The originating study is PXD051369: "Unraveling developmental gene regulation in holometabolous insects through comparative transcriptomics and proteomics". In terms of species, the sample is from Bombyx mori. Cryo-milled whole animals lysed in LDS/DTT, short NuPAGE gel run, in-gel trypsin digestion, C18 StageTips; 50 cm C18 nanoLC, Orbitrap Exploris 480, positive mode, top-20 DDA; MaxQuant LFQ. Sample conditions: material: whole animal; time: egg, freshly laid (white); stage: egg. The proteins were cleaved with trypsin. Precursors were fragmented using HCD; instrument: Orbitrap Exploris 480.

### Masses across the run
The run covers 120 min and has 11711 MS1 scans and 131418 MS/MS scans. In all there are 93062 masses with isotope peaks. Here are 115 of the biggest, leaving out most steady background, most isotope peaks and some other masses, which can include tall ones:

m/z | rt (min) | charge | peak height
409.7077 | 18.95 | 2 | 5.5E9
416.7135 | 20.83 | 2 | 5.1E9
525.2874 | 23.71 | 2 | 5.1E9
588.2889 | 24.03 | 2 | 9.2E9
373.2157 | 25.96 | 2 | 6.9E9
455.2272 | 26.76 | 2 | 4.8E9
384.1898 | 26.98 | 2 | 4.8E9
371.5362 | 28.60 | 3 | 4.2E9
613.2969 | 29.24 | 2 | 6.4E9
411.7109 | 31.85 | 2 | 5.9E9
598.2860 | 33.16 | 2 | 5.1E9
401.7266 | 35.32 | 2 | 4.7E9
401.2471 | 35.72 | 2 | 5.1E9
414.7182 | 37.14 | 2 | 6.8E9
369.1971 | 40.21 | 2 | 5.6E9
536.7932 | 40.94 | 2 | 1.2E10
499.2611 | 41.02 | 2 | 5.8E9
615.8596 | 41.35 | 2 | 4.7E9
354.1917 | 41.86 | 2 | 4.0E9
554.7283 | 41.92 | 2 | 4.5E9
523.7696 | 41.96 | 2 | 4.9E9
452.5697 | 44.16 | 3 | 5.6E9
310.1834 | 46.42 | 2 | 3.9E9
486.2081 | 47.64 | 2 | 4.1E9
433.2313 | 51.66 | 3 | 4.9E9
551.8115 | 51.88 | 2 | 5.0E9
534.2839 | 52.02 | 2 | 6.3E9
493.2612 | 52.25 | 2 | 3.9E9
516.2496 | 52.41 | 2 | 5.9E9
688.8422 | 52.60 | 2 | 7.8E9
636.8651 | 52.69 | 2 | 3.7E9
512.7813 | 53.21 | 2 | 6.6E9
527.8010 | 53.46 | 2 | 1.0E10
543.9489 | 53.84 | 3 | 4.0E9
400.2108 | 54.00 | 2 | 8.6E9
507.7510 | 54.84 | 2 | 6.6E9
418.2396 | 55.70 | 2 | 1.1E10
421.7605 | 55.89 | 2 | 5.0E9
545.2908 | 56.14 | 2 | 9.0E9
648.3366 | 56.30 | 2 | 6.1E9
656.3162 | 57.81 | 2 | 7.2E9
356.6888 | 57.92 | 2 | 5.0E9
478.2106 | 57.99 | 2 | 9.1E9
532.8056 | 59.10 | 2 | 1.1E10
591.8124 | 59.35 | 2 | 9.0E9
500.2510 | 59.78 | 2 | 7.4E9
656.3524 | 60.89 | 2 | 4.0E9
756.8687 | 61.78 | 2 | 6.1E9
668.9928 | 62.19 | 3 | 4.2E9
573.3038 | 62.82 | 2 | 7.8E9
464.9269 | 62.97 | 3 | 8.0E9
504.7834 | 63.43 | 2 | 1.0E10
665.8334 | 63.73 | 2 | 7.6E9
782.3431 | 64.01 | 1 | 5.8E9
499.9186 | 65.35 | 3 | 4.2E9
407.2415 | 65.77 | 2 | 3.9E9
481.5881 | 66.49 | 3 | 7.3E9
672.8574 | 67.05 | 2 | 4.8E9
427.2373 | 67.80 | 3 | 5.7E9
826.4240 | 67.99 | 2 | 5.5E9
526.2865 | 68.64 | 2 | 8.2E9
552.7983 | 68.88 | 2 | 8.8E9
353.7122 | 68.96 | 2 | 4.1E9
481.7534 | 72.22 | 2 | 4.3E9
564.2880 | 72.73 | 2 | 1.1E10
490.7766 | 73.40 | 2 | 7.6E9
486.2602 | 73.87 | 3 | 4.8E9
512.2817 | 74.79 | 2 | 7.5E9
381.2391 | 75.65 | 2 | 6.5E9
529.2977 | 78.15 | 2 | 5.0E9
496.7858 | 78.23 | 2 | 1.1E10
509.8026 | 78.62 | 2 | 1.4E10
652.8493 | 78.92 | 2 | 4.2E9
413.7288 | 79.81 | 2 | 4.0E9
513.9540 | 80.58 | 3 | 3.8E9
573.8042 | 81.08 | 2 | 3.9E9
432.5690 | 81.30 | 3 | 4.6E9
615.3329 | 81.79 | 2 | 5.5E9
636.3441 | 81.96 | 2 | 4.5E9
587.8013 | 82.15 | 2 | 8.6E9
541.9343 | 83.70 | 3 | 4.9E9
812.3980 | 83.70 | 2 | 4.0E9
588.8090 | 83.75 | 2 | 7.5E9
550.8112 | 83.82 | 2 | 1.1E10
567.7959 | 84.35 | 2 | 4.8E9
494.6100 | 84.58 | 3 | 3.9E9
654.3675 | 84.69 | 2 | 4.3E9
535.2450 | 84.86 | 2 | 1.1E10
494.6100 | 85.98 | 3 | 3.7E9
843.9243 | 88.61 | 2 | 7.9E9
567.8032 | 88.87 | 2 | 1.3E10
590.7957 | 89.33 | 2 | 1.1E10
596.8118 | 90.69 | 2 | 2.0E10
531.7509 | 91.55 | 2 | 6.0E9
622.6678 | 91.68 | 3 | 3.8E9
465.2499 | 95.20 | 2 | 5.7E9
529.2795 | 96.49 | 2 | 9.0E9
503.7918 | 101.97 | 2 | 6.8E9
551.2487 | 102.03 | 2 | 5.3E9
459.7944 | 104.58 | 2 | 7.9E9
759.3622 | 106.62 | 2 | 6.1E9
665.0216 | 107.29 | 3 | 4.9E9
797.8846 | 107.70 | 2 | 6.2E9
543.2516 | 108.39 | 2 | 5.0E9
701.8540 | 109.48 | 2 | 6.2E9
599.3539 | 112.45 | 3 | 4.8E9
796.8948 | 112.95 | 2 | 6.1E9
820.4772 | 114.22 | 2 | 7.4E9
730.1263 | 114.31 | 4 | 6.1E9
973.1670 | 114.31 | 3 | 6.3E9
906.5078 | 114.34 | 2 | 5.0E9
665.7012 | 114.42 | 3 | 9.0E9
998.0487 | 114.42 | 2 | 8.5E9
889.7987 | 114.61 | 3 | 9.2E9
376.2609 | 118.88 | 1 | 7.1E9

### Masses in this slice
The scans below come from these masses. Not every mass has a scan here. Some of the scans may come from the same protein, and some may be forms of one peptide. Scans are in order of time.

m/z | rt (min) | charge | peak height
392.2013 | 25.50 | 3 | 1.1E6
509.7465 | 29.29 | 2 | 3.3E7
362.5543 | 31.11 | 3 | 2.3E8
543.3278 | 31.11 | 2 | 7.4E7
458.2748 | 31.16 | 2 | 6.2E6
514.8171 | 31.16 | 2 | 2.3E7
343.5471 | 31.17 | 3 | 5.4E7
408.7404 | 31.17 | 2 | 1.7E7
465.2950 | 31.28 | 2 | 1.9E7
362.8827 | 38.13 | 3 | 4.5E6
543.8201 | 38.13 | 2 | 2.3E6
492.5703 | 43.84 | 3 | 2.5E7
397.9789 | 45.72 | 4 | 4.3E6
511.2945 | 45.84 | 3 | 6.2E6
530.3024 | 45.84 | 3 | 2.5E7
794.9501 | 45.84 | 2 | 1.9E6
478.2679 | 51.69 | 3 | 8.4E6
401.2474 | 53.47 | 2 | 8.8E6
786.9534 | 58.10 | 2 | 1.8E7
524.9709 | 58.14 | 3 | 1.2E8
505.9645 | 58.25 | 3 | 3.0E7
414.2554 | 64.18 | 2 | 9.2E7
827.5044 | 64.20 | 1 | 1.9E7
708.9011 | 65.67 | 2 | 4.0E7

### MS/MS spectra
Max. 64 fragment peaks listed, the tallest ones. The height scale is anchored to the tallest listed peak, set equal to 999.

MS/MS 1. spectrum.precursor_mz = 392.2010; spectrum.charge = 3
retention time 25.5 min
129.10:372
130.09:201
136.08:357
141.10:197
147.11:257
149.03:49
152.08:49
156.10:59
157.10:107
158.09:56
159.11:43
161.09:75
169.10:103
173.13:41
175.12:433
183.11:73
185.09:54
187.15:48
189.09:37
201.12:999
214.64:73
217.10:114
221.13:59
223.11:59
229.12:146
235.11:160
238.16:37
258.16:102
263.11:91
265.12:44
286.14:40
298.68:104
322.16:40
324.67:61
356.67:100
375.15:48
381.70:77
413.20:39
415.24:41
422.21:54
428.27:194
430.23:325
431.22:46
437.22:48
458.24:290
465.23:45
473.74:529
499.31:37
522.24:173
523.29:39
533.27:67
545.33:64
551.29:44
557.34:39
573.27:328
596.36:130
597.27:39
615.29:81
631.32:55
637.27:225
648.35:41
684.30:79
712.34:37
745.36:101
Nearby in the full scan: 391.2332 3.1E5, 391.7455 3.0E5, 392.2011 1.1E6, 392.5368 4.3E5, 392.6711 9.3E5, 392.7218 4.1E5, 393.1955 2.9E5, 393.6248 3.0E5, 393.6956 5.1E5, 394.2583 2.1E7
Identified fragments: y(1) +R = 175.12, y(5) = 648.35, y(5)++ = 324.67, y(6)++ +N = 381.70, y(7)++ +P = 430.23, y(8)++ +S = 473.74, b(2) +DL = 229.12, y(1)-NH3 = 158.09, y(3)-NH3 = 415.24, y(5)-NH3 = 631.32, y(6)-NH3 = 745.36, y(8)-NH3++ = 465.23, a(2) = 201.12
Leading candidate: DLSPNSETRR
Est. probability: 99%
Close rivals: none
From: Vitellogenin (VG, Q27309)

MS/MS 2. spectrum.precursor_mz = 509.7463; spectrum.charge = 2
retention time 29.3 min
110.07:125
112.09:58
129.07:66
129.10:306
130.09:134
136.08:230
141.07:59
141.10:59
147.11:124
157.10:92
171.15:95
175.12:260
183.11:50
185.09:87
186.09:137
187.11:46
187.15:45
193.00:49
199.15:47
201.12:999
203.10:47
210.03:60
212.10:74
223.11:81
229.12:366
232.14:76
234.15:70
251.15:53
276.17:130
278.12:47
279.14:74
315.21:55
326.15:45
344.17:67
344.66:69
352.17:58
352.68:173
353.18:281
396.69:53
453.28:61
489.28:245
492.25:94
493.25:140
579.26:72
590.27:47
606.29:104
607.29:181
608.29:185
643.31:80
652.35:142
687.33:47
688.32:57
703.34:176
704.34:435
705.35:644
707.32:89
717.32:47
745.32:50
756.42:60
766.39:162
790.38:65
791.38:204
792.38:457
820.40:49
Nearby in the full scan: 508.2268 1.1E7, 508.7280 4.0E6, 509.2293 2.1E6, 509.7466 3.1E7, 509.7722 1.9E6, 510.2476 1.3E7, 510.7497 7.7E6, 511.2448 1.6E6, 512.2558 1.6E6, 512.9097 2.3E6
Compared with scan 1, this peptide measures about 156.10 Da lighter. Recurring here: that scan's b(2) and y(1). Moved by the same mass, divided by the ion's charge: that scan's y(5) to 492.25 (y(4) here), y(7)++ to 352.17 (y(6)++ here).
Identified fragments: y(1) +R = 175.12, y(2) +T = 276.17, y(4) +SE = 492.25, y(5) +N = 606.29, y(6) +P = 703.34, y(6)++ = 352.17, y(7) +S = 790.38, b(2) +DL = 229.12, a(2) = 201.12, Imm-R-NH3 = 112.09
Leading candidate: DLSPNSETR
Est. probability: 99%
Close rivals: none
From: Vitellogenin (VG, Q27309)

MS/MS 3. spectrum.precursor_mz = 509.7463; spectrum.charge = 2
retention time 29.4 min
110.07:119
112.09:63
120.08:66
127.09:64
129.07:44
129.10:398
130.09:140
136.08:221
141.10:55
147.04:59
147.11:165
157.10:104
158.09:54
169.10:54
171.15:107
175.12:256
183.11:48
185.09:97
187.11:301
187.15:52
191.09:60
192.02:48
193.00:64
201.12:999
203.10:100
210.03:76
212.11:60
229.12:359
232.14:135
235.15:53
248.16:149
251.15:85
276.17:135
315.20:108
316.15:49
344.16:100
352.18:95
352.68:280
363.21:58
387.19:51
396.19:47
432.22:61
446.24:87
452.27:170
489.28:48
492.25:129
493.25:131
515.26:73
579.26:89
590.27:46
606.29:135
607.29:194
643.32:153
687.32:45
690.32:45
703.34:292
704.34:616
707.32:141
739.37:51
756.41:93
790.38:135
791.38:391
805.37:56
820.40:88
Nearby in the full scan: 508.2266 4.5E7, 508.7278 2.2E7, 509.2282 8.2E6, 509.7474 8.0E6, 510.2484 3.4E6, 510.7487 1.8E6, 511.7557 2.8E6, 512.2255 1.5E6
Same precursor as scan 2 and at about the same time. The peaks in common include scan 2's b(2), y(1), y(2), y(4), y(5), y(6), y(6)++ and y(7).
Identified fragments: y(1) +R = 175.12, y(2) +T = 276.17, y(4) +SE = 492.25, y(5) +N = 606.29, y(6) +P = 703.34, y(6)++ = 352.18, y(7) +S = 790.38, b(2) +DL = 229.12, b(3) +S = 316.15, y(1)-NH3 = 158.09, y(7)-NH3++ = 387.19, a(2) = 201.12, Imm-R-NH3 = 112.09
Leading candidate: DLSPNSETR
Est. probability: 99%
Close rivals: none
From: Vitellogenin (VG, Q27309)

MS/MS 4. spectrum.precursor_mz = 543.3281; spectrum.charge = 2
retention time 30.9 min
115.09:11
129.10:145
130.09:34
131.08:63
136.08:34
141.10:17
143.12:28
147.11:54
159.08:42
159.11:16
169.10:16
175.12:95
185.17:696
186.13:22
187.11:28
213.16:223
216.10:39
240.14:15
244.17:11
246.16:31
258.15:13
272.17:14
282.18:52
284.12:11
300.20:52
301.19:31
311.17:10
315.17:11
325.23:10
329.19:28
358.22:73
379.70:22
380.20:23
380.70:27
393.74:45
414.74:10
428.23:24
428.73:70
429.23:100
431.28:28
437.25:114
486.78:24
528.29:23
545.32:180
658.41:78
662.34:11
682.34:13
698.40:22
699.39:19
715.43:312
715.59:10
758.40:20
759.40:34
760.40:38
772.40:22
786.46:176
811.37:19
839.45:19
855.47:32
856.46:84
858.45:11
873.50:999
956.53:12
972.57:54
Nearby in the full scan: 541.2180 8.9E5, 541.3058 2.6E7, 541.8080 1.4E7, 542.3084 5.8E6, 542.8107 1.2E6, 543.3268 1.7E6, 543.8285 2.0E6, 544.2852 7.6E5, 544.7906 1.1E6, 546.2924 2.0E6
Identified fragments: y(1) +R = 175.12, y(2) +A = 246.16, y(3) +K[+57.0215] = 431.28, y(4) +N = 545.32, y(5) +I = 658.41, y(6) +G = 715.43, y(6)++ = 358.22, y(7) +A = 786.46, y(7)++ = 393.74, y(8) +S = 873.50, y(8)++ = 437.25, y(9) +V = 972.57, y(9)++ = 486.78, b(2) +LV = 213.16, b(3) +S = 300.20, y(4)-NH3 = 528.29, y(6)-NH3 = 698.40, y(8)-NH3 = 856.46, b(3)-H2O = 282.18, a(2) = 185.17, SA-CO internal = 131.08, SA internal = 159.08, VS-CO internal = 159.11, VS-H2O internal = 169.10, VS internal = 187.11, SAG internal = 216.10, VSA-H2O internal = 240.14, VSA internal = 258.15, VSAG internal = 315.17, SAGI internal = 329.19
Leading candidate: LVSAGINK[+57.0215]AR
Est. probability: 90%
Close rivals: none
From: Vitellogenin (VG, Q27309)

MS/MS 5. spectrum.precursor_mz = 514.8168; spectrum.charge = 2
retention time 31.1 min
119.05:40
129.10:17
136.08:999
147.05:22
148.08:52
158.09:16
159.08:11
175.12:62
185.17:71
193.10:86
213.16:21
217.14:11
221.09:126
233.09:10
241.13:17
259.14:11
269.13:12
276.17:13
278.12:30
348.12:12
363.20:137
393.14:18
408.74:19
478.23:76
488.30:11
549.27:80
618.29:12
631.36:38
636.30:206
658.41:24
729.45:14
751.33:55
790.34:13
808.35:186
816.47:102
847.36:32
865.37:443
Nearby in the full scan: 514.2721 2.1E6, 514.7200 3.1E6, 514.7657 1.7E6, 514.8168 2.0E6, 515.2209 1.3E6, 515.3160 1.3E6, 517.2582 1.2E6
Compared with scan 4, the neutral mass is about 57.02 Da lighter. Shared peaks include scan 4's b(2) and y(1). Moved by the same mass, divided by the ion's charge: that scan's y(4) to 488.30, y(6) to 658.41, y(7) to 729.45, y(8) to 816.47, y(8)++ to 408.74.
Identified fragments: y(1) +R = 175.12, y(4) +NKA = 488.30, y(6) +GI = 658.41, y(7) +A = 729.45, y(8) +S = 816.47, y(8)++ = 408.74, b(2) +LV = 213.16, y(1)-NH3 = 158.09, a(2) = 185.17
Leading candidate: LVSAGINKAR
Est. probability: 90%
Close rivals: none
From: Vitellogenin (VG, Q27309)

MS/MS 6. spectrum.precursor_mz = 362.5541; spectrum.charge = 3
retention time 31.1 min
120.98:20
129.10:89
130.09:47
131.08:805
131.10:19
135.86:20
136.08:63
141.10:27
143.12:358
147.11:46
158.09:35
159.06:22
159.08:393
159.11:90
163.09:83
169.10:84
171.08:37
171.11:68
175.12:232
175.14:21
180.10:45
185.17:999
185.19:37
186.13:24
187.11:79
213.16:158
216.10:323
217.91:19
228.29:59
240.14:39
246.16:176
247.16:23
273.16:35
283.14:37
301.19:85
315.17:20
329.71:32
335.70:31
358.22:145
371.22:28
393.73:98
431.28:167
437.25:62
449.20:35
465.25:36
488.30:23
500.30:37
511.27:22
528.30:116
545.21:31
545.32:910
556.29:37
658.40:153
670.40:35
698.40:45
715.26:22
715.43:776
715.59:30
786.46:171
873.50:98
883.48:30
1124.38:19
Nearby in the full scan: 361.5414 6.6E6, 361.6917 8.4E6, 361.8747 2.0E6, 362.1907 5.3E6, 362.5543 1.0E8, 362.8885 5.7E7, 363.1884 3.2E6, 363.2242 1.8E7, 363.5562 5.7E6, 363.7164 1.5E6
The same neutral mass as scan 4, at another charge and at about the same time. Shared peaks include that scan's y(4), y(5), y(6), y(6)++, y(7), y(7)++, y(8) and y(8)++.
Identified fragments: y(1) +R = 175.12, y(2) +A = 246.16, y(3) +K[+57.0215] = 431.28, y(4) +N = 545.32, y(4)++ = 273.16, y(5) +I = 658.40, y(5)++ = 329.71, y(6) +G = 715.43, y(6)++ = 358.22, y(7) +A = 786.46, y(7)++ = 393.73, y(8) +S = 873.50, y(8)++ = 437.25, b(2) +LV = 213.16, y(1)-NH3 = 158.09, y(4)-NH3 = 528.30, y(6)-NH3 = 698.40, a(2) = 185.17, SA-CO internal = 131.08, GI-CO internal = 143.12, SA internal = 159.08, VS-CO internal = 159.11, VS-H2O internal = 169.10, GI internal = 171.11, VS internal = 187.11, SAG internal = 216.10, VSAG internal = 315.17
Leading candidate: LVSAGINK[+57.0215]AR
Est. probability: 90%
Close rivals: none
From: Vitellogenin (VG, Q27309)

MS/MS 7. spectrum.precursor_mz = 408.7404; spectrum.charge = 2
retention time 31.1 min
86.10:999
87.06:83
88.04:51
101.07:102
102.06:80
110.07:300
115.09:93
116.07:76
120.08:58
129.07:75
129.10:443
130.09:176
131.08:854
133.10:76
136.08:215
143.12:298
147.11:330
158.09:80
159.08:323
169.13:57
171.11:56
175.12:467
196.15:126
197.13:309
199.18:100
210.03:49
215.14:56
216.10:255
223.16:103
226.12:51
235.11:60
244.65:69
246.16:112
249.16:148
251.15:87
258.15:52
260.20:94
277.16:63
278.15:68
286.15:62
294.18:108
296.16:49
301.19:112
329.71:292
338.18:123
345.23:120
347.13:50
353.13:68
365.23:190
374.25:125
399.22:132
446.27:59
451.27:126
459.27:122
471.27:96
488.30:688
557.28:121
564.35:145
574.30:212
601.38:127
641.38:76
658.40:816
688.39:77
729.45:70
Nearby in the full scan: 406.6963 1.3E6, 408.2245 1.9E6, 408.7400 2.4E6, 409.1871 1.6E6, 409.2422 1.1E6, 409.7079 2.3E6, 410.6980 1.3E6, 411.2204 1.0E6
Compared with scan 5, the neutral mass is about 212.15 Da lighter. The two peak together, so the shorter may have broken off the longer in the ion source. Shared peaks include scan 5's y(1), y(4) and y(6).
Identified fragments: y(1) +R = 175.12, y(2) +A = 246.16, y(3) +K = 374.25, y(4) +N = 488.30, y(4)++ = 244.65, y(5) +I = 601.38, y(5)++ = 301.19, y(6) +G = 658.40, y(6)++ = 329.71, y(7)++ +A = 365.23, b(2) +SA = 159.08, b(3) +G = 216.10, y(1)-NH3 = 158.09, y(4)-NH3 = 471.27, y(6)-NH3 = 641.38, b(6)-H2O++ = 277.16, a(2) = 131.08, AG-CO internal = 101.07, AG internal = 129.07, GI-CO internal = 143.12, GI internal = 171.11, Imm-L/I = 86.10, Imm-N = 87.06
Leading candidate: SAGINKAR
Est. probability: 99%
Close rivals: none
From: Vitellogenin (VG, Q27309)

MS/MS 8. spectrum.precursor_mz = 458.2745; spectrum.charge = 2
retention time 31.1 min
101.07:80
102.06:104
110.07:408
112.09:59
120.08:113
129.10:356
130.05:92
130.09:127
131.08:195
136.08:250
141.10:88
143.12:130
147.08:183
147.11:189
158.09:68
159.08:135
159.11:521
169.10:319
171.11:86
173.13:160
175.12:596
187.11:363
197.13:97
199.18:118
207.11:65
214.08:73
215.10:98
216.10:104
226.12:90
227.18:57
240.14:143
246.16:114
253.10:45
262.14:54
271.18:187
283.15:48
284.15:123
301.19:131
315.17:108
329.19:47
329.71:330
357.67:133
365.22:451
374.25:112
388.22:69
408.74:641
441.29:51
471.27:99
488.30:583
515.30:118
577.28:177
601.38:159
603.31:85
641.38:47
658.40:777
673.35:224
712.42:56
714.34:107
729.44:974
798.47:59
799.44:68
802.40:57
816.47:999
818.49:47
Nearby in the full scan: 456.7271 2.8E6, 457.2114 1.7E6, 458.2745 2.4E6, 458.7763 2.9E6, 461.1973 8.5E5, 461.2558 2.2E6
Against scan 7, this peptide measures about 99.07 Da heavier. The two peak together, so the shorter may have broken off the longer in the ion source. Shared peaks include scan 7's y(2), y(3), y(4), y(5), y(5)++, y(6), y(6)++ and y(7)++. Shifted by that mass: scan 7's b(3) to 315.17 (b(4) here).
Identified fragments: y(1) +R = 175.12, y(2) +A = 246.16, y(3) +K = 374.25, y(4) +N = 488.30, y(5) +I = 601.38, y(5)++ = 301.19, y(6) +G = 658.40, y(6)++ = 329.71, y(7) +A = 729.44, y(7)++ = 365.22, y(8) +S = 816.47, y(8)++ = 408.74, b(2) +VS = 187.11, b(4) +AG = 315.17, y(1)-NH3 = 158.09, y(4)-NH3 = 471.27, y(7)-NH3 = 712.42, y(8)-NH3 = 799.44, b(2)-H2O = 169.10, b(3)-H2O = 240.14, a(2) = 159.11, SA-CO internal = 131.08, GI-CO internal = 143.12, SA internal = 159.08, GI internal = 171.11, SAG internal = 216.10, SAGI internal = 329.19, Imm-R-NH3 = 112.09
Leading candidate: VSAGINKAR
Est. probability: 99%
Close rivals: none
From: Vitellogenin (VG, Q27309)

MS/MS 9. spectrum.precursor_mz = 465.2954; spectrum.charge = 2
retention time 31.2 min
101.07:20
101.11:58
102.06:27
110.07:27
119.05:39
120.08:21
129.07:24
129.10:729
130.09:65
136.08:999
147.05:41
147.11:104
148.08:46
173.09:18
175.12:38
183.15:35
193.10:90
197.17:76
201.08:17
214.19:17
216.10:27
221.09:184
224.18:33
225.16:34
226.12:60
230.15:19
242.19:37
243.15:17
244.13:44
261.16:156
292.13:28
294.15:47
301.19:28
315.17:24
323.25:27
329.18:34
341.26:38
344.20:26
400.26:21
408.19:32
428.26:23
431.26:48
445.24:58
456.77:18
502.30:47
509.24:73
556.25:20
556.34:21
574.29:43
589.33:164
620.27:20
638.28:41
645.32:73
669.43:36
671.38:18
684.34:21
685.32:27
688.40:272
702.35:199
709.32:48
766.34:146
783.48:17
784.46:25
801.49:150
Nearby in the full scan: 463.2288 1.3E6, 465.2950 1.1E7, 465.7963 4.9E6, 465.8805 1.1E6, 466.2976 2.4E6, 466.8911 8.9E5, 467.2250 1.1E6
Identified fragments: y(1) +K = 147.11, y(2) +N = 261.16, y(4) +GI = 431.26, y(5) +A = 502.30, y(6) +S = 589.33, y(7) +V = 688.40, y(8) +L = 801.49, b(2) +KL = 242.19, b(3) +V = 341.26, b(6) +SAG = 556.34, b(7) +I = 669.43, b(8) +N = 783.48, y(1)-H2O = 129.10, y(1)-NH3 = 130.09, y(2)-H2O = 243.15, y(2)-NH3 = 244.13, y(7)-NH3 = 671.38, y(8)-NH3 = 784.46, b(2)-H2O = 224.18, b(2)-NH3 = 225.16, b(3)-H2O = 323.25, a(1) = 101.11, a(2) = 214.19, SAG internal = 216.10, VSAG internal = 315.17, SAGI internal = 329.18
Leading candidate: KLVSAGINK
Est. probability: 99%
Close rivals: none
From: Vitellogenin (VG, Q27309)

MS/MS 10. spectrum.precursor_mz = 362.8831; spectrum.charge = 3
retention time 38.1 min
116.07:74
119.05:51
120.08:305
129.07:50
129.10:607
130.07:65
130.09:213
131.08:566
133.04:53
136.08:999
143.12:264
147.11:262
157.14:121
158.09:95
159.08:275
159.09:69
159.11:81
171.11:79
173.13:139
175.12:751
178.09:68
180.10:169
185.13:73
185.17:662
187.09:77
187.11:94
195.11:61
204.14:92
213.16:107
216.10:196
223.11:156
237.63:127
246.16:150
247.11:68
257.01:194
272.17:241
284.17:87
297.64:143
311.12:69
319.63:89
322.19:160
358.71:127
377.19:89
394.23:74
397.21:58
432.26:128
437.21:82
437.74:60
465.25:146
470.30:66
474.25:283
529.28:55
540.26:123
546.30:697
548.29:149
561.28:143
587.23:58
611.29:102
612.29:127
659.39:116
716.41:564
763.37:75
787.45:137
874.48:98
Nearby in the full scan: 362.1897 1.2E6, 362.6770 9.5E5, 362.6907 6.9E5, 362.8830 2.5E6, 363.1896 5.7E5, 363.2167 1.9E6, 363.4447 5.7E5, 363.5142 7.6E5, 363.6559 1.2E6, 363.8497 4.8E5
Relative to scan 4, this peptide measures about 0.99 Da heavier. Shared peaks include scan 4's b(2), y(1) and y(2). Moved by the same mass, divided by the ion's charge: scan 4's y(3) to 432.26, y(4) to 546.30, y(5) to 659.39, y(6) to 716.41, y(6)++ to 358.71.
Identified fragments: y(1) +R = 175.12, y(2) +A = 246.16, y(3) +K[+58.0055] = 432.26, y(4) +N = 546.30, y(5) +I = 659.39, y(6) +G = 716.41, y(6)++ = 358.71, y(7) +A = 787.45, y(7)++ = 394.23, y(8) +S = 874.48, y(8)++ = 437.74, b(2) +LV = 213.16, y(1)-NH3 = 158.09, y(4)-NH3 = 529.28, a(2) = 185.17, SAG internal = 216.10
Leading candidate: LVSAGINK[+58.0055]AR
Est. probability: 75%
Close rivals: none
From: Vitellogenin (VG, Q27309), if the peptide is right

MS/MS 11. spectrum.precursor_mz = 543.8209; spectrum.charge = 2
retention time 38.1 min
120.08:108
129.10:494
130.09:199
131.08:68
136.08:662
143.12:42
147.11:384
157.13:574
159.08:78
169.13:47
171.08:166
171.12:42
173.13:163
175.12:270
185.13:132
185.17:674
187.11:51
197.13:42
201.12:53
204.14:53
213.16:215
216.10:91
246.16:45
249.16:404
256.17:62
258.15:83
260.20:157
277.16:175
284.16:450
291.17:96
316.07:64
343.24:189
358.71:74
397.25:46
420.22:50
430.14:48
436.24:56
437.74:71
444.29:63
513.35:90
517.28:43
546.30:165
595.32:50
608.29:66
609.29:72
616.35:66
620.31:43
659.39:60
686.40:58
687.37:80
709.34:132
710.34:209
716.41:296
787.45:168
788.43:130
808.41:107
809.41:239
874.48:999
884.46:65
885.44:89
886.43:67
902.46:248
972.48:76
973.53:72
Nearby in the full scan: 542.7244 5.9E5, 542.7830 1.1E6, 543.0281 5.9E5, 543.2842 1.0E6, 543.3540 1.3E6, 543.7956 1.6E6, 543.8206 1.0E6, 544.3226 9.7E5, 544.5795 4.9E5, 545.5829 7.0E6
Compared with scan 4, this peptide measures about 0.99 Da heavier. The peaks in common include scan 4's b(2), y(1) and y(2). Shifted by that mass, divided by the ion's charge: scan 4's y(4) to 546.30, y(5) to 659.39, y(6) to 716.41, y(6)++ to 358.71, y(7) to 787.45.
Identified fragments: y(1) +R = 175.12, y(2) +A = 246.16, y(4) +NK[+58.0055] = 546.30, y(5) +I = 659.39, y(6) +G = 716.41, y(6)++ = 358.71, y(7) +A = 787.45, y(8) +S = 874.48, y(8)++ = 437.74, b(2) +LV = 213.16, a(2) = 185.17, SAG internal = 216.10, VSA internal = 258.15
Leading candidate: LVSAGINK[+58.0055]AR
Est. probability: 75%
Close rivals: none
From: Vitellogenin (VG, Q27309), if the peptide is right

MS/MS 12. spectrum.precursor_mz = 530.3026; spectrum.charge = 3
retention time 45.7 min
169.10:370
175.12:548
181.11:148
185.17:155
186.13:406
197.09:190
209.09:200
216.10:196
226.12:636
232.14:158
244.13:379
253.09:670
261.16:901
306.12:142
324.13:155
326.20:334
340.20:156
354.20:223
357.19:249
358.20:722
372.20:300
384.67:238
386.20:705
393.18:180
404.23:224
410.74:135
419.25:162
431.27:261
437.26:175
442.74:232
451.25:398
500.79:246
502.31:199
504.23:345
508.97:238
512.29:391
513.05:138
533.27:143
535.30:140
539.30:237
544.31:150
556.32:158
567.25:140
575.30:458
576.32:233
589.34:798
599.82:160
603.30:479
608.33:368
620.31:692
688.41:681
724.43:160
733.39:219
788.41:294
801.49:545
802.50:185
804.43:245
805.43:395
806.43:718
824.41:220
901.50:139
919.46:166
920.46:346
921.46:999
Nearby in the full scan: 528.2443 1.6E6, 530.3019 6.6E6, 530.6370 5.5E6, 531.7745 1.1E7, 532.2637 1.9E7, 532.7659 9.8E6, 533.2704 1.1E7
Compared with scan 9, the neutral mass is about 659.31 Da heavier. Shared peaks include scan 9's y(2), y(4), y(6), y(7) and y(8). Moved by the same mass: that scan's b(2) to 901.50 (b(7) here).
Identified fragments: y(2) +NK = 261.16, y(4) +GI = 431.27, y(6) +SA = 589.34, y(7) +V = 688.41, y(8) +L = 801.49, b(3) +RAE = 357.19, b(4) +M[+15.9949] = 504.23, b(5) +V = 603.30, b(6) +K[+57.0215] = 788.41, b(7) +L = 901.50, b(7)++ = 451.25, b(8)++ +V = 500.79, b(9)++ +S = 544.31, b(11)++ +AG = 608.33, y(2)-NH3 = 244.13, b(5)-CH4SO = 539.30, b(6)-NH3++ = 386.20, b(7)-NH3++ = 442.74, b(9)-H2O++ = 535.30, b(11)-NH3++ = 599.82, a(5) = 575.30, precursor-CH4SO+++ = 508.97, SAG internal = 216.10
Leading candidate: RAEM[+15.9949]VK[+57.0215]LVSAGINK
Est. probability: 90%
Close rivals: none
From: Vitellogenin (VG, Q27309)

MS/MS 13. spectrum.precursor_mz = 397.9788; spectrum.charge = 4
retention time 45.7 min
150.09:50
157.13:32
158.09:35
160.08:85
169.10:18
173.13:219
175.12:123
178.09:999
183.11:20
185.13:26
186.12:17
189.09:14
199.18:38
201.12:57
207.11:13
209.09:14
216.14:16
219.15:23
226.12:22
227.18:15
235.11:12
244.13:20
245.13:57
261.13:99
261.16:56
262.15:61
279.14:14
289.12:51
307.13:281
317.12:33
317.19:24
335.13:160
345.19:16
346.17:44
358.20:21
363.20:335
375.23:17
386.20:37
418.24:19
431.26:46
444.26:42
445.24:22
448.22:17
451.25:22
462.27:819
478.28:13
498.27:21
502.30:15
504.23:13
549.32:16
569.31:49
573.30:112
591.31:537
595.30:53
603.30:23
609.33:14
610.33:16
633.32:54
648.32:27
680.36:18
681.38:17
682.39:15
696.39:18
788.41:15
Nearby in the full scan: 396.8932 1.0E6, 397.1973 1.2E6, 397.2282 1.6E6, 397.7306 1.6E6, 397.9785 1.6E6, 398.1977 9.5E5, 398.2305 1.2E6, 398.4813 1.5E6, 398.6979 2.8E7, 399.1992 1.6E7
Identified fragments: y(2) +NK = 261.16, y(4) +GI = 431.26, y(4)++ = 216.14, y(5) +A = 502.30, y(12)++ = 681.38, b(4) = 504.23, b(5) +V = 603.30, b(6) +K[+57.0215] = 788.41, b(7)++ +L = 451.25, b(9)+++ +VS = 363.20, y(2)-NH3 = 244.13, b(6)-NH3++ = 386.20
Leading candidate: RAEM[+15.9949]VK[+57.0215]LVSAGINK
Est. probability: 40%
Close rivals: none
From: Vitellogenin (VG, Q27309), if the peptide is right

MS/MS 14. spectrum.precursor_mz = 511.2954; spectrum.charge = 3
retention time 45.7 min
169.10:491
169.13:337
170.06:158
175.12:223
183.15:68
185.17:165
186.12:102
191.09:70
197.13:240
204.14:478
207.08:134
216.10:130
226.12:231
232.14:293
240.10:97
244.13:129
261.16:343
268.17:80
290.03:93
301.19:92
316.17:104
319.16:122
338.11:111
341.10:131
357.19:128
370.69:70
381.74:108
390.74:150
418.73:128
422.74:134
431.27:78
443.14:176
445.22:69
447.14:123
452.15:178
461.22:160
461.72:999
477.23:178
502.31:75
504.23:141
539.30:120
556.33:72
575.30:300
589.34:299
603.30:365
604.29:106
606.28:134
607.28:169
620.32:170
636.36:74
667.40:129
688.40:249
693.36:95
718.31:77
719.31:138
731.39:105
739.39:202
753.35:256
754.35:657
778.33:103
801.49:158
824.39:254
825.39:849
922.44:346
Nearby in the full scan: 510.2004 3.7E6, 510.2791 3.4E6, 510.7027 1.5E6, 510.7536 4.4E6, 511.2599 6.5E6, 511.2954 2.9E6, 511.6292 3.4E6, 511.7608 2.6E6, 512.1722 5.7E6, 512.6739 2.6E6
Against scan 12, this peptide measures about 57.02 Da lighter. The peaks in common include that scan's b(3), b(4), b(5), y(2), y(4), y(6), y(7) and y(8). Moved by the same mass, divided by the ion's charge: scan 12's b(6) to 731.39, b(7)++ to 422.74.
Identified fragments: y(2) +NK = 261.16, y(4) +GI = 431.27, y(5) +A = 502.31, y(6) +S = 589.34, y(7) +V = 688.40, y(8) +L = 801.49, b(3) +RAE = 357.19, b(4) +M[+15.9949] = 504.23, b(5) +V = 603.30, b(6) +K = 731.39, b(7)++ +L = 422.74, b(12)++ = 636.36, y(2)-NH3 = 244.13, b(5)-CH4SO = 539.30, b(6)-CH4SO = 667.40, a(5) = 575.30
Leading candidate: RAEM[+15.9949]VKLVSAGINK
Est. probability: 99%
Close rivals: none
From: Vitellogenin (VG, Q27309)
Probable second peptide in the scan: VPAFESADGK (2+, m/z 510.75): b(2) = 197.13, y(2) = 204.14, b(3) = 268.17, y(3) = 319.16, y(5) = 477.23, y(6) = 606.28, y(7) = 753.35, y(8) = 824.39

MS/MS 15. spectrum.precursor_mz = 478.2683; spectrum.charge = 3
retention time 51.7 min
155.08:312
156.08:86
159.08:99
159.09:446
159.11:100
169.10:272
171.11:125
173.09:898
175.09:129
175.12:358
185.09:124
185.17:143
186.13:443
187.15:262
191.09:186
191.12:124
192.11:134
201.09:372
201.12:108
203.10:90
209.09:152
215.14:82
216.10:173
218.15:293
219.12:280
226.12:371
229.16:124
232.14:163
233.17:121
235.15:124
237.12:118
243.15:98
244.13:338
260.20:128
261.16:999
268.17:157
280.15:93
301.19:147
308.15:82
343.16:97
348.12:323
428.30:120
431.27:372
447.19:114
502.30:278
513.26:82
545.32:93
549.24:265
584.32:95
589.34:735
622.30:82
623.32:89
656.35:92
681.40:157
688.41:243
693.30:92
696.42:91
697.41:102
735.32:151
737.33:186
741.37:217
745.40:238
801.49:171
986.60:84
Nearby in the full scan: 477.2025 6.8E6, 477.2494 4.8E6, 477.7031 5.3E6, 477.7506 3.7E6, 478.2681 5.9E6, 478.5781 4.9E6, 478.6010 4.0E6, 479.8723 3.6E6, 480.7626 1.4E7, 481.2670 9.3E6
Relative to scan 14, this peptide measures about 99.08 Da lighter. Shared peaks include scan 14's y(2), y(4), y(5), y(6), y(7) and y(8).
Identified fragments: y(2) +NK = 261.16, y(4) +GI = 431.27, y(5) +A = 502.30, y(6) +S = 589.34, y(7) +V = 688.41, y(8) +L = 801.49, y(9) +K[+57.0215] = 986.60, b(2) +AE = 201.09, b(3) +M[+15.9949] = 348.12, b(4) +V = 447.19, b(6) +K[+57.0215]L = 745.40, y(2)-H2O = 243.15, y(2)-NH3 = 244.13, b(5)-NH3++ = 308.15, b(6)-CH4SO = 681.40, a(2) = 173.09, SAG internal = 216.10, M[+15.9949]VK[+57.0215]L internal = 545.32
Leading candidate: AEM[+15.9949]VK[+57.0215]LVSAGINK
Est. probability: 90%
Close rivals: none
From: Vitellogenin (VG, Q27309)

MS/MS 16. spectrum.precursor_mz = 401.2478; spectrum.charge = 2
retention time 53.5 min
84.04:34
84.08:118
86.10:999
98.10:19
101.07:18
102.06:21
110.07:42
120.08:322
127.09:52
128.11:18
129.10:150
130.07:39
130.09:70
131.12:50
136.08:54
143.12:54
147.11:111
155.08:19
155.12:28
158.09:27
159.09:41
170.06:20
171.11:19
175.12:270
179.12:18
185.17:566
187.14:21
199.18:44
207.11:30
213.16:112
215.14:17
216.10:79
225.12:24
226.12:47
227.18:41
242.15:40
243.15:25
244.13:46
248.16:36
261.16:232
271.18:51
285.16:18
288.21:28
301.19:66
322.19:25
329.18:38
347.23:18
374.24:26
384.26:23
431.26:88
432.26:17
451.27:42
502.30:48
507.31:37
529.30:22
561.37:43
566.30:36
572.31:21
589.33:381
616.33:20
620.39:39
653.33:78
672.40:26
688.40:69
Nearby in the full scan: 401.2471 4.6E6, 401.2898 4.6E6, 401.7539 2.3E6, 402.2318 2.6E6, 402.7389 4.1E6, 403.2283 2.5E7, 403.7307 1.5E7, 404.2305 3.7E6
Relative to scan 9, this peptide measures about 128.10 Da lighter. Shared peaks include scan 9's y(1), y(2), y(4), y(5), y(6) and y(7). Shifted by that mass: that scan's b(3) to 213.16 (b(2) here).
Identified fragments: y(1) +K = 147.11, y(2) +N = 261.16, y(3) +I = 374.24, y(4) +G = 431.26, y(5) +A = 502.30, y(6) +S = 589.33, y(7) +V = 688.40, b(2) +LV = 213.16, y(1)-H2O = 129.10, y(1)-NH3 = 130.09, y(2)-H2O = 243.15, y(2)-NH3 = 244.13, y(6)-NH3 = 572.31, a(2) = 185.17, GI-CO internal = 143.12, GI internal = 171.11, SAG internal = 216.10, AGI internal = 242.15, GIN internal = 285.16, SAGI internal = 329.18, Imm-K-NH3 = 84.08, Imm-L/I = 86.10
Leading candidate: LVSAGINK
Est. probability: 99%
Close rivals: none
From: Vitellogenin (VG, Q27309)

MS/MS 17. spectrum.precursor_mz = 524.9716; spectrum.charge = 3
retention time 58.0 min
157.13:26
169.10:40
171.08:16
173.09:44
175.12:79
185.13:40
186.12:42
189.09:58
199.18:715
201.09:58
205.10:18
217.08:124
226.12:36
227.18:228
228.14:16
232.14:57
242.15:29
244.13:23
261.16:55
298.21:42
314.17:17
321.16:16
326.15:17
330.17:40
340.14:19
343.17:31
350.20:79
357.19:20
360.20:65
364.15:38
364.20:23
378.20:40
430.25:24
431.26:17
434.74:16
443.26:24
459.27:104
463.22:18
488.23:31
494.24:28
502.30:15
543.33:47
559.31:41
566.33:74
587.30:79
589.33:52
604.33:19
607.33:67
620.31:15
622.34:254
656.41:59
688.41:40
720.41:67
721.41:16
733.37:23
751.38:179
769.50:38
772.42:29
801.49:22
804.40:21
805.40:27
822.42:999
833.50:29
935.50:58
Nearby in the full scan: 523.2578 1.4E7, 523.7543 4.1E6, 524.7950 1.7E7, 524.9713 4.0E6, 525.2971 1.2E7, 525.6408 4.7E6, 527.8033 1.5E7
Identified fragments: y(2) +NK = 261.16, y(4) +GI = 431.26, y(5) +A = 502.30, y(6) +S = 589.33, y(7) +V = 688.41, y(8) +L = 801.49, b(3) +RAE = 357.19, b(4) +M = 488.23, b(5) +V = 587.30, b(6) +K[+57.0215] = 772.42, b(7)++ +L = 443.26, y(2)-NH3 = 244.13, b(6)-NH3++ = 378.20, b(7)-NH3++ = 434.74, a(5) = 559.31
Leading candidate: RAEMVK[+57.0215]LVSAGINK
Est. probability: 40%
Close rivals: none
From: Vitellogenin (VG, Q27309), if the peptide is right

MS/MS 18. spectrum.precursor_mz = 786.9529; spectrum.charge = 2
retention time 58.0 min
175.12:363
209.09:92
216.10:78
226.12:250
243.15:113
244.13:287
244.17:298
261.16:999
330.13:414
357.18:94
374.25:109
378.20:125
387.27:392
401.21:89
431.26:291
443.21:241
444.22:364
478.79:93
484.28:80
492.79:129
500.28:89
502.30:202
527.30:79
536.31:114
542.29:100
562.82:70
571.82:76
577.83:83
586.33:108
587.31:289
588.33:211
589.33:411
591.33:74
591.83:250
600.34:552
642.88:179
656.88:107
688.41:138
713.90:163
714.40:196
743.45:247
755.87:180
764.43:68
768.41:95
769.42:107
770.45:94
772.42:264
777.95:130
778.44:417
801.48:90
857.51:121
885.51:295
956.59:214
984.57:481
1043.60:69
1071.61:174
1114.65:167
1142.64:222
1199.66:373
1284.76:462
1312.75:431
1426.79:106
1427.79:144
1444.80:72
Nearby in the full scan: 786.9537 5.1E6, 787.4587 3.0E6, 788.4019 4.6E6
Compared with scan 12, the neutral mass is about 15.99 Da lighter. Shared peaks include scan 12's y(2), y(4), y(6), y(7) and y(8). Shifted by that mass, divided by the ion's charge: that scan's b(5) to 587.31, b(6) to 772.42, b(7) to 885.51, b(8)++ to 492.79, b(9)++ to 536.31.
Identified fragments: y(2) +NK = 261.16, y(3) +I = 374.25, y(4) +G = 431.26, y(5) +A = 502.30, y(6) +S = 589.33, y(7) +V = 688.41, y(8) +L = 801.48, b(5) = 587.31, b(6) +K[+57.0215] = 772.42, b(7) +L = 885.51, b(8) +V = 984.57, b(8)++ = 492.79, b(9) +S = 1071.61, b(9)++ = 536.31, b(10) +A = 1142.64, b(10)++ = 571.82, b(11) +G = 1199.66, b(11)++ = 600.34, b(12) +I = 1312.75, b(12)++ = 656.88, b(13) +N = 1426.79, b(13)++ = 713.90, y(2)-H2O = 243.15, y(2)-NH3 = 244.13, b(8)-NH3++ = 484.28, b(9)-H2O++ = 527.30, b(10)-H2O++ = 562.82, b(11)-H2O++ = 591.33, b(11)-NH3++ = 591.83, a(7) = 857.51, a(10) = 1114.65, a(12) = 1284.76, precursor-H2O++ = 777.95, precursor-NH3++ = 778.44, SAG internal = 216.10, b(13)++ 13C = 714.40, b(13) 13C = 1427.79
Leading candidate: RAEMVK[+57.0215]LVSAGINK
Est. probability: 90%
Close rivals: none
From: Vitellogenin (VG, Q27309)

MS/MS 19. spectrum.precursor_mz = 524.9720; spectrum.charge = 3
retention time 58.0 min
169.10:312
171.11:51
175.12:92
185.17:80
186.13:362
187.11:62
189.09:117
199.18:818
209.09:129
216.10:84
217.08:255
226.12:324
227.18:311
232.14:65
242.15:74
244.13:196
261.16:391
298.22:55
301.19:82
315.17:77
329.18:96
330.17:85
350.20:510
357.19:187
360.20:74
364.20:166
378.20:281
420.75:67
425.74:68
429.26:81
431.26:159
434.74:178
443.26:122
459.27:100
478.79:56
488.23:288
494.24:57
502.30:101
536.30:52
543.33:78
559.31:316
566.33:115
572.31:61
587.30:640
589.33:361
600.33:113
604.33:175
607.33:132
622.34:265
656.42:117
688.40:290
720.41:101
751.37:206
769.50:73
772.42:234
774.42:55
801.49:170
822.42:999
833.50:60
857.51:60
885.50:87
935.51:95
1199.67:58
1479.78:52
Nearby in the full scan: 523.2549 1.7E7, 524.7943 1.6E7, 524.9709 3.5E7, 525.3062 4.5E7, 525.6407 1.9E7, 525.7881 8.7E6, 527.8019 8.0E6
Same neutral mass as scan 18, in a different charge state and at about the same time. Recurring here: scan 18's b(11), b(11)++, y(2), y(4), y(5), y(6), y(7) and y(8).
Identified fragments: y(2) +NK = 261.16, y(4) +GI = 431.26, y(5) +A = 502.30, y(6) +S = 589.33, y(7) +V = 688.40, y(8) +L = 801.49, b(3) +RAE = 357.19, b(4) +M = 488.23, b(5) +V = 587.30, b(6) +K[+57.0215] = 772.42, b(7) +L = 885.50, b(7)++ = 443.26, b(9)++ +VS = 536.30, b(11) +AG = 1199.67, b(11)++ = 600.33, y(2)-NH3 = 244.13, y(6)-NH3 = 572.31, b(6)-NH3++ = 378.20, b(7)-NH3++ = 434.74, a(5) = 559.31, a(7) = 857.51, SAG internal = 216.10, AGI internal = 242.15, VSAG internal = 315.17, SAGI internal = 329.18
Leading candidate: RAEMVK[+57.0215]LVSAGINK
Est. probability: 90%
Close rivals: none
From: Vitellogenin (VG, Q27309)

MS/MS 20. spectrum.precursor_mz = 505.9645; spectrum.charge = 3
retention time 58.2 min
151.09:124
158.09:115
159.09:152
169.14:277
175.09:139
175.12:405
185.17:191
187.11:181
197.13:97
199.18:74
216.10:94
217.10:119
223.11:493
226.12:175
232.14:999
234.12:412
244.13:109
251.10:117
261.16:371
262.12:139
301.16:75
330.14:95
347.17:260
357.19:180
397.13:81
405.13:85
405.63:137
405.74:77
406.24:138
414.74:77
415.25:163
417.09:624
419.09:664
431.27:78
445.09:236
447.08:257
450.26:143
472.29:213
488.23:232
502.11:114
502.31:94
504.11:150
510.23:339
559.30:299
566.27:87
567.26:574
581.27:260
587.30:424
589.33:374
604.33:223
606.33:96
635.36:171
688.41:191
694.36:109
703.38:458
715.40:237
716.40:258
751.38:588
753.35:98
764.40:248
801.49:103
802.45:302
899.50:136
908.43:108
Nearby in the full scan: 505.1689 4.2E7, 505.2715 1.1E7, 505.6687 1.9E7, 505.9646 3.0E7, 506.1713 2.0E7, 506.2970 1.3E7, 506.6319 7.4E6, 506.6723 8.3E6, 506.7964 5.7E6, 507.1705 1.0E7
Compared with scan 18, the neutral mass is about 57.02 Da lighter. Shared peaks include that scan's b(5), y(2), y(4), y(5), y(6), y(7) and y(8). Moved by the same mass: that scan's b(6) to 715.40.
Identified fragments: y(2) +NK = 261.16, y(4) +GI = 431.27, y(5) +A = 502.31, y(6) +S = 589.33, y(7) +V = 688.41, y(8) +L = 801.49, b(3) +RAE = 357.19, b(4) +M = 488.23, b(5) +V = 587.30, b(6) +K = 715.40, b(7)++ +L = 414.74, y(2)-NH3 = 244.13, b(7)-H2O++ = 405.74, b(7)-NH3++ = 406.24, a(5) = 559.30
Leading candidate: RAEMVKLVSAGINK
Est. probability: 99%
Close rivals: none
From: Vitellogenin (VG, Q27309)

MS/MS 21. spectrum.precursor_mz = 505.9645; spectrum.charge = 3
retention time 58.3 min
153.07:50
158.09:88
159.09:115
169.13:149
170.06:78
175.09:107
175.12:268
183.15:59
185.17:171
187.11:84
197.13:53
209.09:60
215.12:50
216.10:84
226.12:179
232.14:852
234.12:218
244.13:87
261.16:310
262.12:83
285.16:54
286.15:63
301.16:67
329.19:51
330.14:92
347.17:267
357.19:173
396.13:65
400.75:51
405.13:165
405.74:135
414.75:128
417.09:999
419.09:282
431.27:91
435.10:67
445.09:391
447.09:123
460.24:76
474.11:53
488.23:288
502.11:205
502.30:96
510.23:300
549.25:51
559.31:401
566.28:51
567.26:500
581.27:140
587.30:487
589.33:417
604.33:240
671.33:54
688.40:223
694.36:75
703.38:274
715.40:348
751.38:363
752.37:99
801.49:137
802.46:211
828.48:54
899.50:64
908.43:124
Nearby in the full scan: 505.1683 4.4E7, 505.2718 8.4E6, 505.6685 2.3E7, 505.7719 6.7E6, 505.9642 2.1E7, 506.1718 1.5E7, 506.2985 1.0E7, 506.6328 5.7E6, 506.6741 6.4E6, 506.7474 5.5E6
Same precursor as scan 20 and at about the same time. The peaks in common include that scan's b(6), b(7)++, y(2), y(4), y(5), y(6), y(7) and y(8).
Identified fragments: y(2) +NK = 261.16, y(4) +GI = 431.27, y(5) +A = 502.30, y(6) +S = 589.33, y(7) +V = 688.40, y(8) +L = 801.49, b(3) +RAE = 357.19, b(4) +M = 488.23, b(5) +V = 587.30, b(6) +K = 715.40, b(7) +L = 828.48, b(7)++ = 414.75, y(2)-NH3 = 244.13, b(7)-H2O++ = 405.74, a(4) = 460.24, a(5) = 559.31, SAG internal = 216.10, GIN internal = 285.16
Leading candidate: RAEMVKLVSAGINK
Est. probability: 99%
Close rivals: none
From: Vitellogenin (VG, Q27309)

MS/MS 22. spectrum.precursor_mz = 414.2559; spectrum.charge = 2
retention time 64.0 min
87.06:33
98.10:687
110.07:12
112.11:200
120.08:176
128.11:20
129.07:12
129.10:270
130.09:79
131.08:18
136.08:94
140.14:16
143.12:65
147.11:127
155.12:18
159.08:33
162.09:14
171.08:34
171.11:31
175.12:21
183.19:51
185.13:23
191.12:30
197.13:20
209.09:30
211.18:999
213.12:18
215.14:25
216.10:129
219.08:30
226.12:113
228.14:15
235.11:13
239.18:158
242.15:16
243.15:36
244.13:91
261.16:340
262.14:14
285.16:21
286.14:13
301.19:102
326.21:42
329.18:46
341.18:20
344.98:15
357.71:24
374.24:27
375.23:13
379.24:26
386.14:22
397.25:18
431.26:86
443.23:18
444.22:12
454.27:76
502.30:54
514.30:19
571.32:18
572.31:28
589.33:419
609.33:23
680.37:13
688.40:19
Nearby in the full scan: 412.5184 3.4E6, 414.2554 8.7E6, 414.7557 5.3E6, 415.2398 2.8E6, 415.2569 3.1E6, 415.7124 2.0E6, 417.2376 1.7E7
Against scan 16, this peptide measures about 26.02 Da heavier. Recurring here: scan 16's y(1), y(2), y(3), y(4), y(5), y(6) and y(7). Moved by the same mass: scan 16's b(2) to 239.18.
Identified fragments: y(1) +K = 147.11, y(2) +N = 261.16, y(3) +I = 374.24, y(4) +G = 431.26, y(5) +A = 502.30, y(6) +S = 589.33, y(7) +V = 688.40, b(2) +[+26.0157]-LV = 239.18, b(3) +S = 326.21, b(4) +A = 397.25, b(5) +G = 454.27, y(1)-H2O = 129.10, y(1)-NH3 = 130.09, y(2)-H2O = 243.15, y(2)-NH3 = 244.13, y(6)-H2O = 571.32, y(6)-NH3 = 572.31, b(4)-H2O = 379.24, a(1) = 112.11, a(2) = 211.18, AG internal = 129.07, SA-CO internal = 131.08, GI-CO internal = 143.12, SA internal = 159.08, GI internal = 171.11, SAG internal = 216.10, IN internal = 228.14, AGI internal = 242.15, GIN internal = 285.16, SAGI internal = 329.18, Imm-N = 87.06
Leading candidate: [+26.0157]-LVSAGINK
Est. probability: 85%
Close rivals: none
From: Vitellogenin (VG, Q27309)

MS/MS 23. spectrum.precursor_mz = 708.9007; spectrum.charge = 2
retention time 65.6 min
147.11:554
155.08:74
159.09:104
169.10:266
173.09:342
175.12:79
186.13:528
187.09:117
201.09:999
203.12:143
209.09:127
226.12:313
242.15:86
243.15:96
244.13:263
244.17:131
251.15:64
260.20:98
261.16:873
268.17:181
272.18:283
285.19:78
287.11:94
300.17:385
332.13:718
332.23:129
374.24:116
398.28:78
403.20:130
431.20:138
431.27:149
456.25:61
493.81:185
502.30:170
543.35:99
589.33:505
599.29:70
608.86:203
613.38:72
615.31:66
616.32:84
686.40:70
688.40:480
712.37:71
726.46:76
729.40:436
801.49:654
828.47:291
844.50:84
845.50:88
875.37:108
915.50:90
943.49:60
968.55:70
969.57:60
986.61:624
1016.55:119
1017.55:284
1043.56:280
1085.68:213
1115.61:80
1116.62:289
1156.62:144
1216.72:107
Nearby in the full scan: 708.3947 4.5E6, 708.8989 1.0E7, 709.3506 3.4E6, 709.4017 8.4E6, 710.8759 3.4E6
Compared with scan 15, this peptide measures about 16.00 Da lighter. Recurring here: scan 15's b(2), y(2), y(5), y(6), y(7), y(8) and y(9). Moved by the same mass: that scan's b(3) to 332.13, b(4) to 431.20, b(6) to 729.40.
Identified fragments: y(1) +K = 147.11, y(2) +N = 261.16, y(3) +I = 374.24, y(5) +AG = 502.30, y(6) +S = 589.33, y(7) +V = 688.40, y(8) +L = 801.49, y(9) +K[+57.0215] = 986.61, y(9)++ = 493.81, y(10) +V = 1085.68, y(10)++ = 543.35, y(11) +M = 1216.72, y(11)++ = 608.86, b(2) +AE = 201.09, b(3) +M = 332.13, b(4) +V = 431.20, b(5) +K[+57.0215] = 616.32, b(6) +L = 729.40, b(7) +V = 828.47, b(8) +S = 915.50, b(10) +AG = 1043.56, y(2)-H2O = 243.15, y(2)-NH3 = 244.13, y(9)-NH3 = 969.57, b(5)-NH3 = 599.29, b(6)-NH3 = 712.37, a(2) = 173.09, a(4) = 403.20, AGI internal = 242.15, VK[+57.0215] internal = 285.19, VK[+57.0215]L internal = 398.28
Leading candidate: AEMVK[+57.0215]LVSAGINK
Est. probability: 90%
Close rivals: none
From: Vitellogenin (VG, Q27309)

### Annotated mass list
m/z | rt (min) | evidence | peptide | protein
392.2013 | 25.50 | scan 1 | DLSPNSETRR | VG
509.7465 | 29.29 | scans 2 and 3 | DLSPNSETR | VG
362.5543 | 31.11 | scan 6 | LVSAGINK[+57.0215]AR | VG
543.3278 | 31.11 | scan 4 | LVSAGINK[+57.0215]AR | VG
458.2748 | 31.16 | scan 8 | VSAGINKAR | VG
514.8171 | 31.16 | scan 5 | LVSAGINKAR | VG
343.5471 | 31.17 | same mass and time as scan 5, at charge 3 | LVSAGINKAR | VG
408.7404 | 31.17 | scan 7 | SAGINKAR | VG
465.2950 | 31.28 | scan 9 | KLVSAGINK | VG
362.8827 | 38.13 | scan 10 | LVSAGINK[+58.0055]AR (uncertain) | VG, if the peptide is right
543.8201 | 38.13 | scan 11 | LVSAGINK[+58.0055]AR (uncertain) | VG, if the peptide is right
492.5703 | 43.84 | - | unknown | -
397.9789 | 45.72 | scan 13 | RAEM[+15.9949]VK[+57.0215]LVSAGINK (only a guess) | VG, if the peptide is right
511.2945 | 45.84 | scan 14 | RAEM[+15.9949]VKLVSAGINK | VG
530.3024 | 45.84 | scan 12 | RAEM[+15.9949]VK[+57.0215]LVSAGINK | VG
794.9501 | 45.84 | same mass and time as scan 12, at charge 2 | RAEM[+15.9949]VK[+57.0215]LVSAGINK | VG
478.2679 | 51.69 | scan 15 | AEM[+15.9949]VK[+57.0215]LVSAGINK | VG
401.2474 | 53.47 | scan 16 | LVSAGINK | VG
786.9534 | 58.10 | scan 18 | RAEMVK[+57.0215]LVSAGINK | VG
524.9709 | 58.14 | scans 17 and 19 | RAEMVK[+57.0215]LVSAGINK | VG
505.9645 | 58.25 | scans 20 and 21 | RAEMVKLVSAGINK | VG
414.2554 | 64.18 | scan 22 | [+26.0157]-LVSAGINK | VG
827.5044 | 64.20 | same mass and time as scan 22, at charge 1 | [+26.0157]-LVSAGINK | VG
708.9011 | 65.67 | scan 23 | AEMVK[+57.0215]LVSAGINK | VG

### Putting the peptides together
- Scans 1, 2, 3, 4, 5, 6, 7, 8, 9, 12, 14, 15, 16, 18, 19, 20, 21, 22 and 23: 9 peptides of Vitellogenin (VG, Q27309). These scans cover residues 1175-1199 of its 1782 residues. Scans 10, 11, 13 and 17 may belong here too.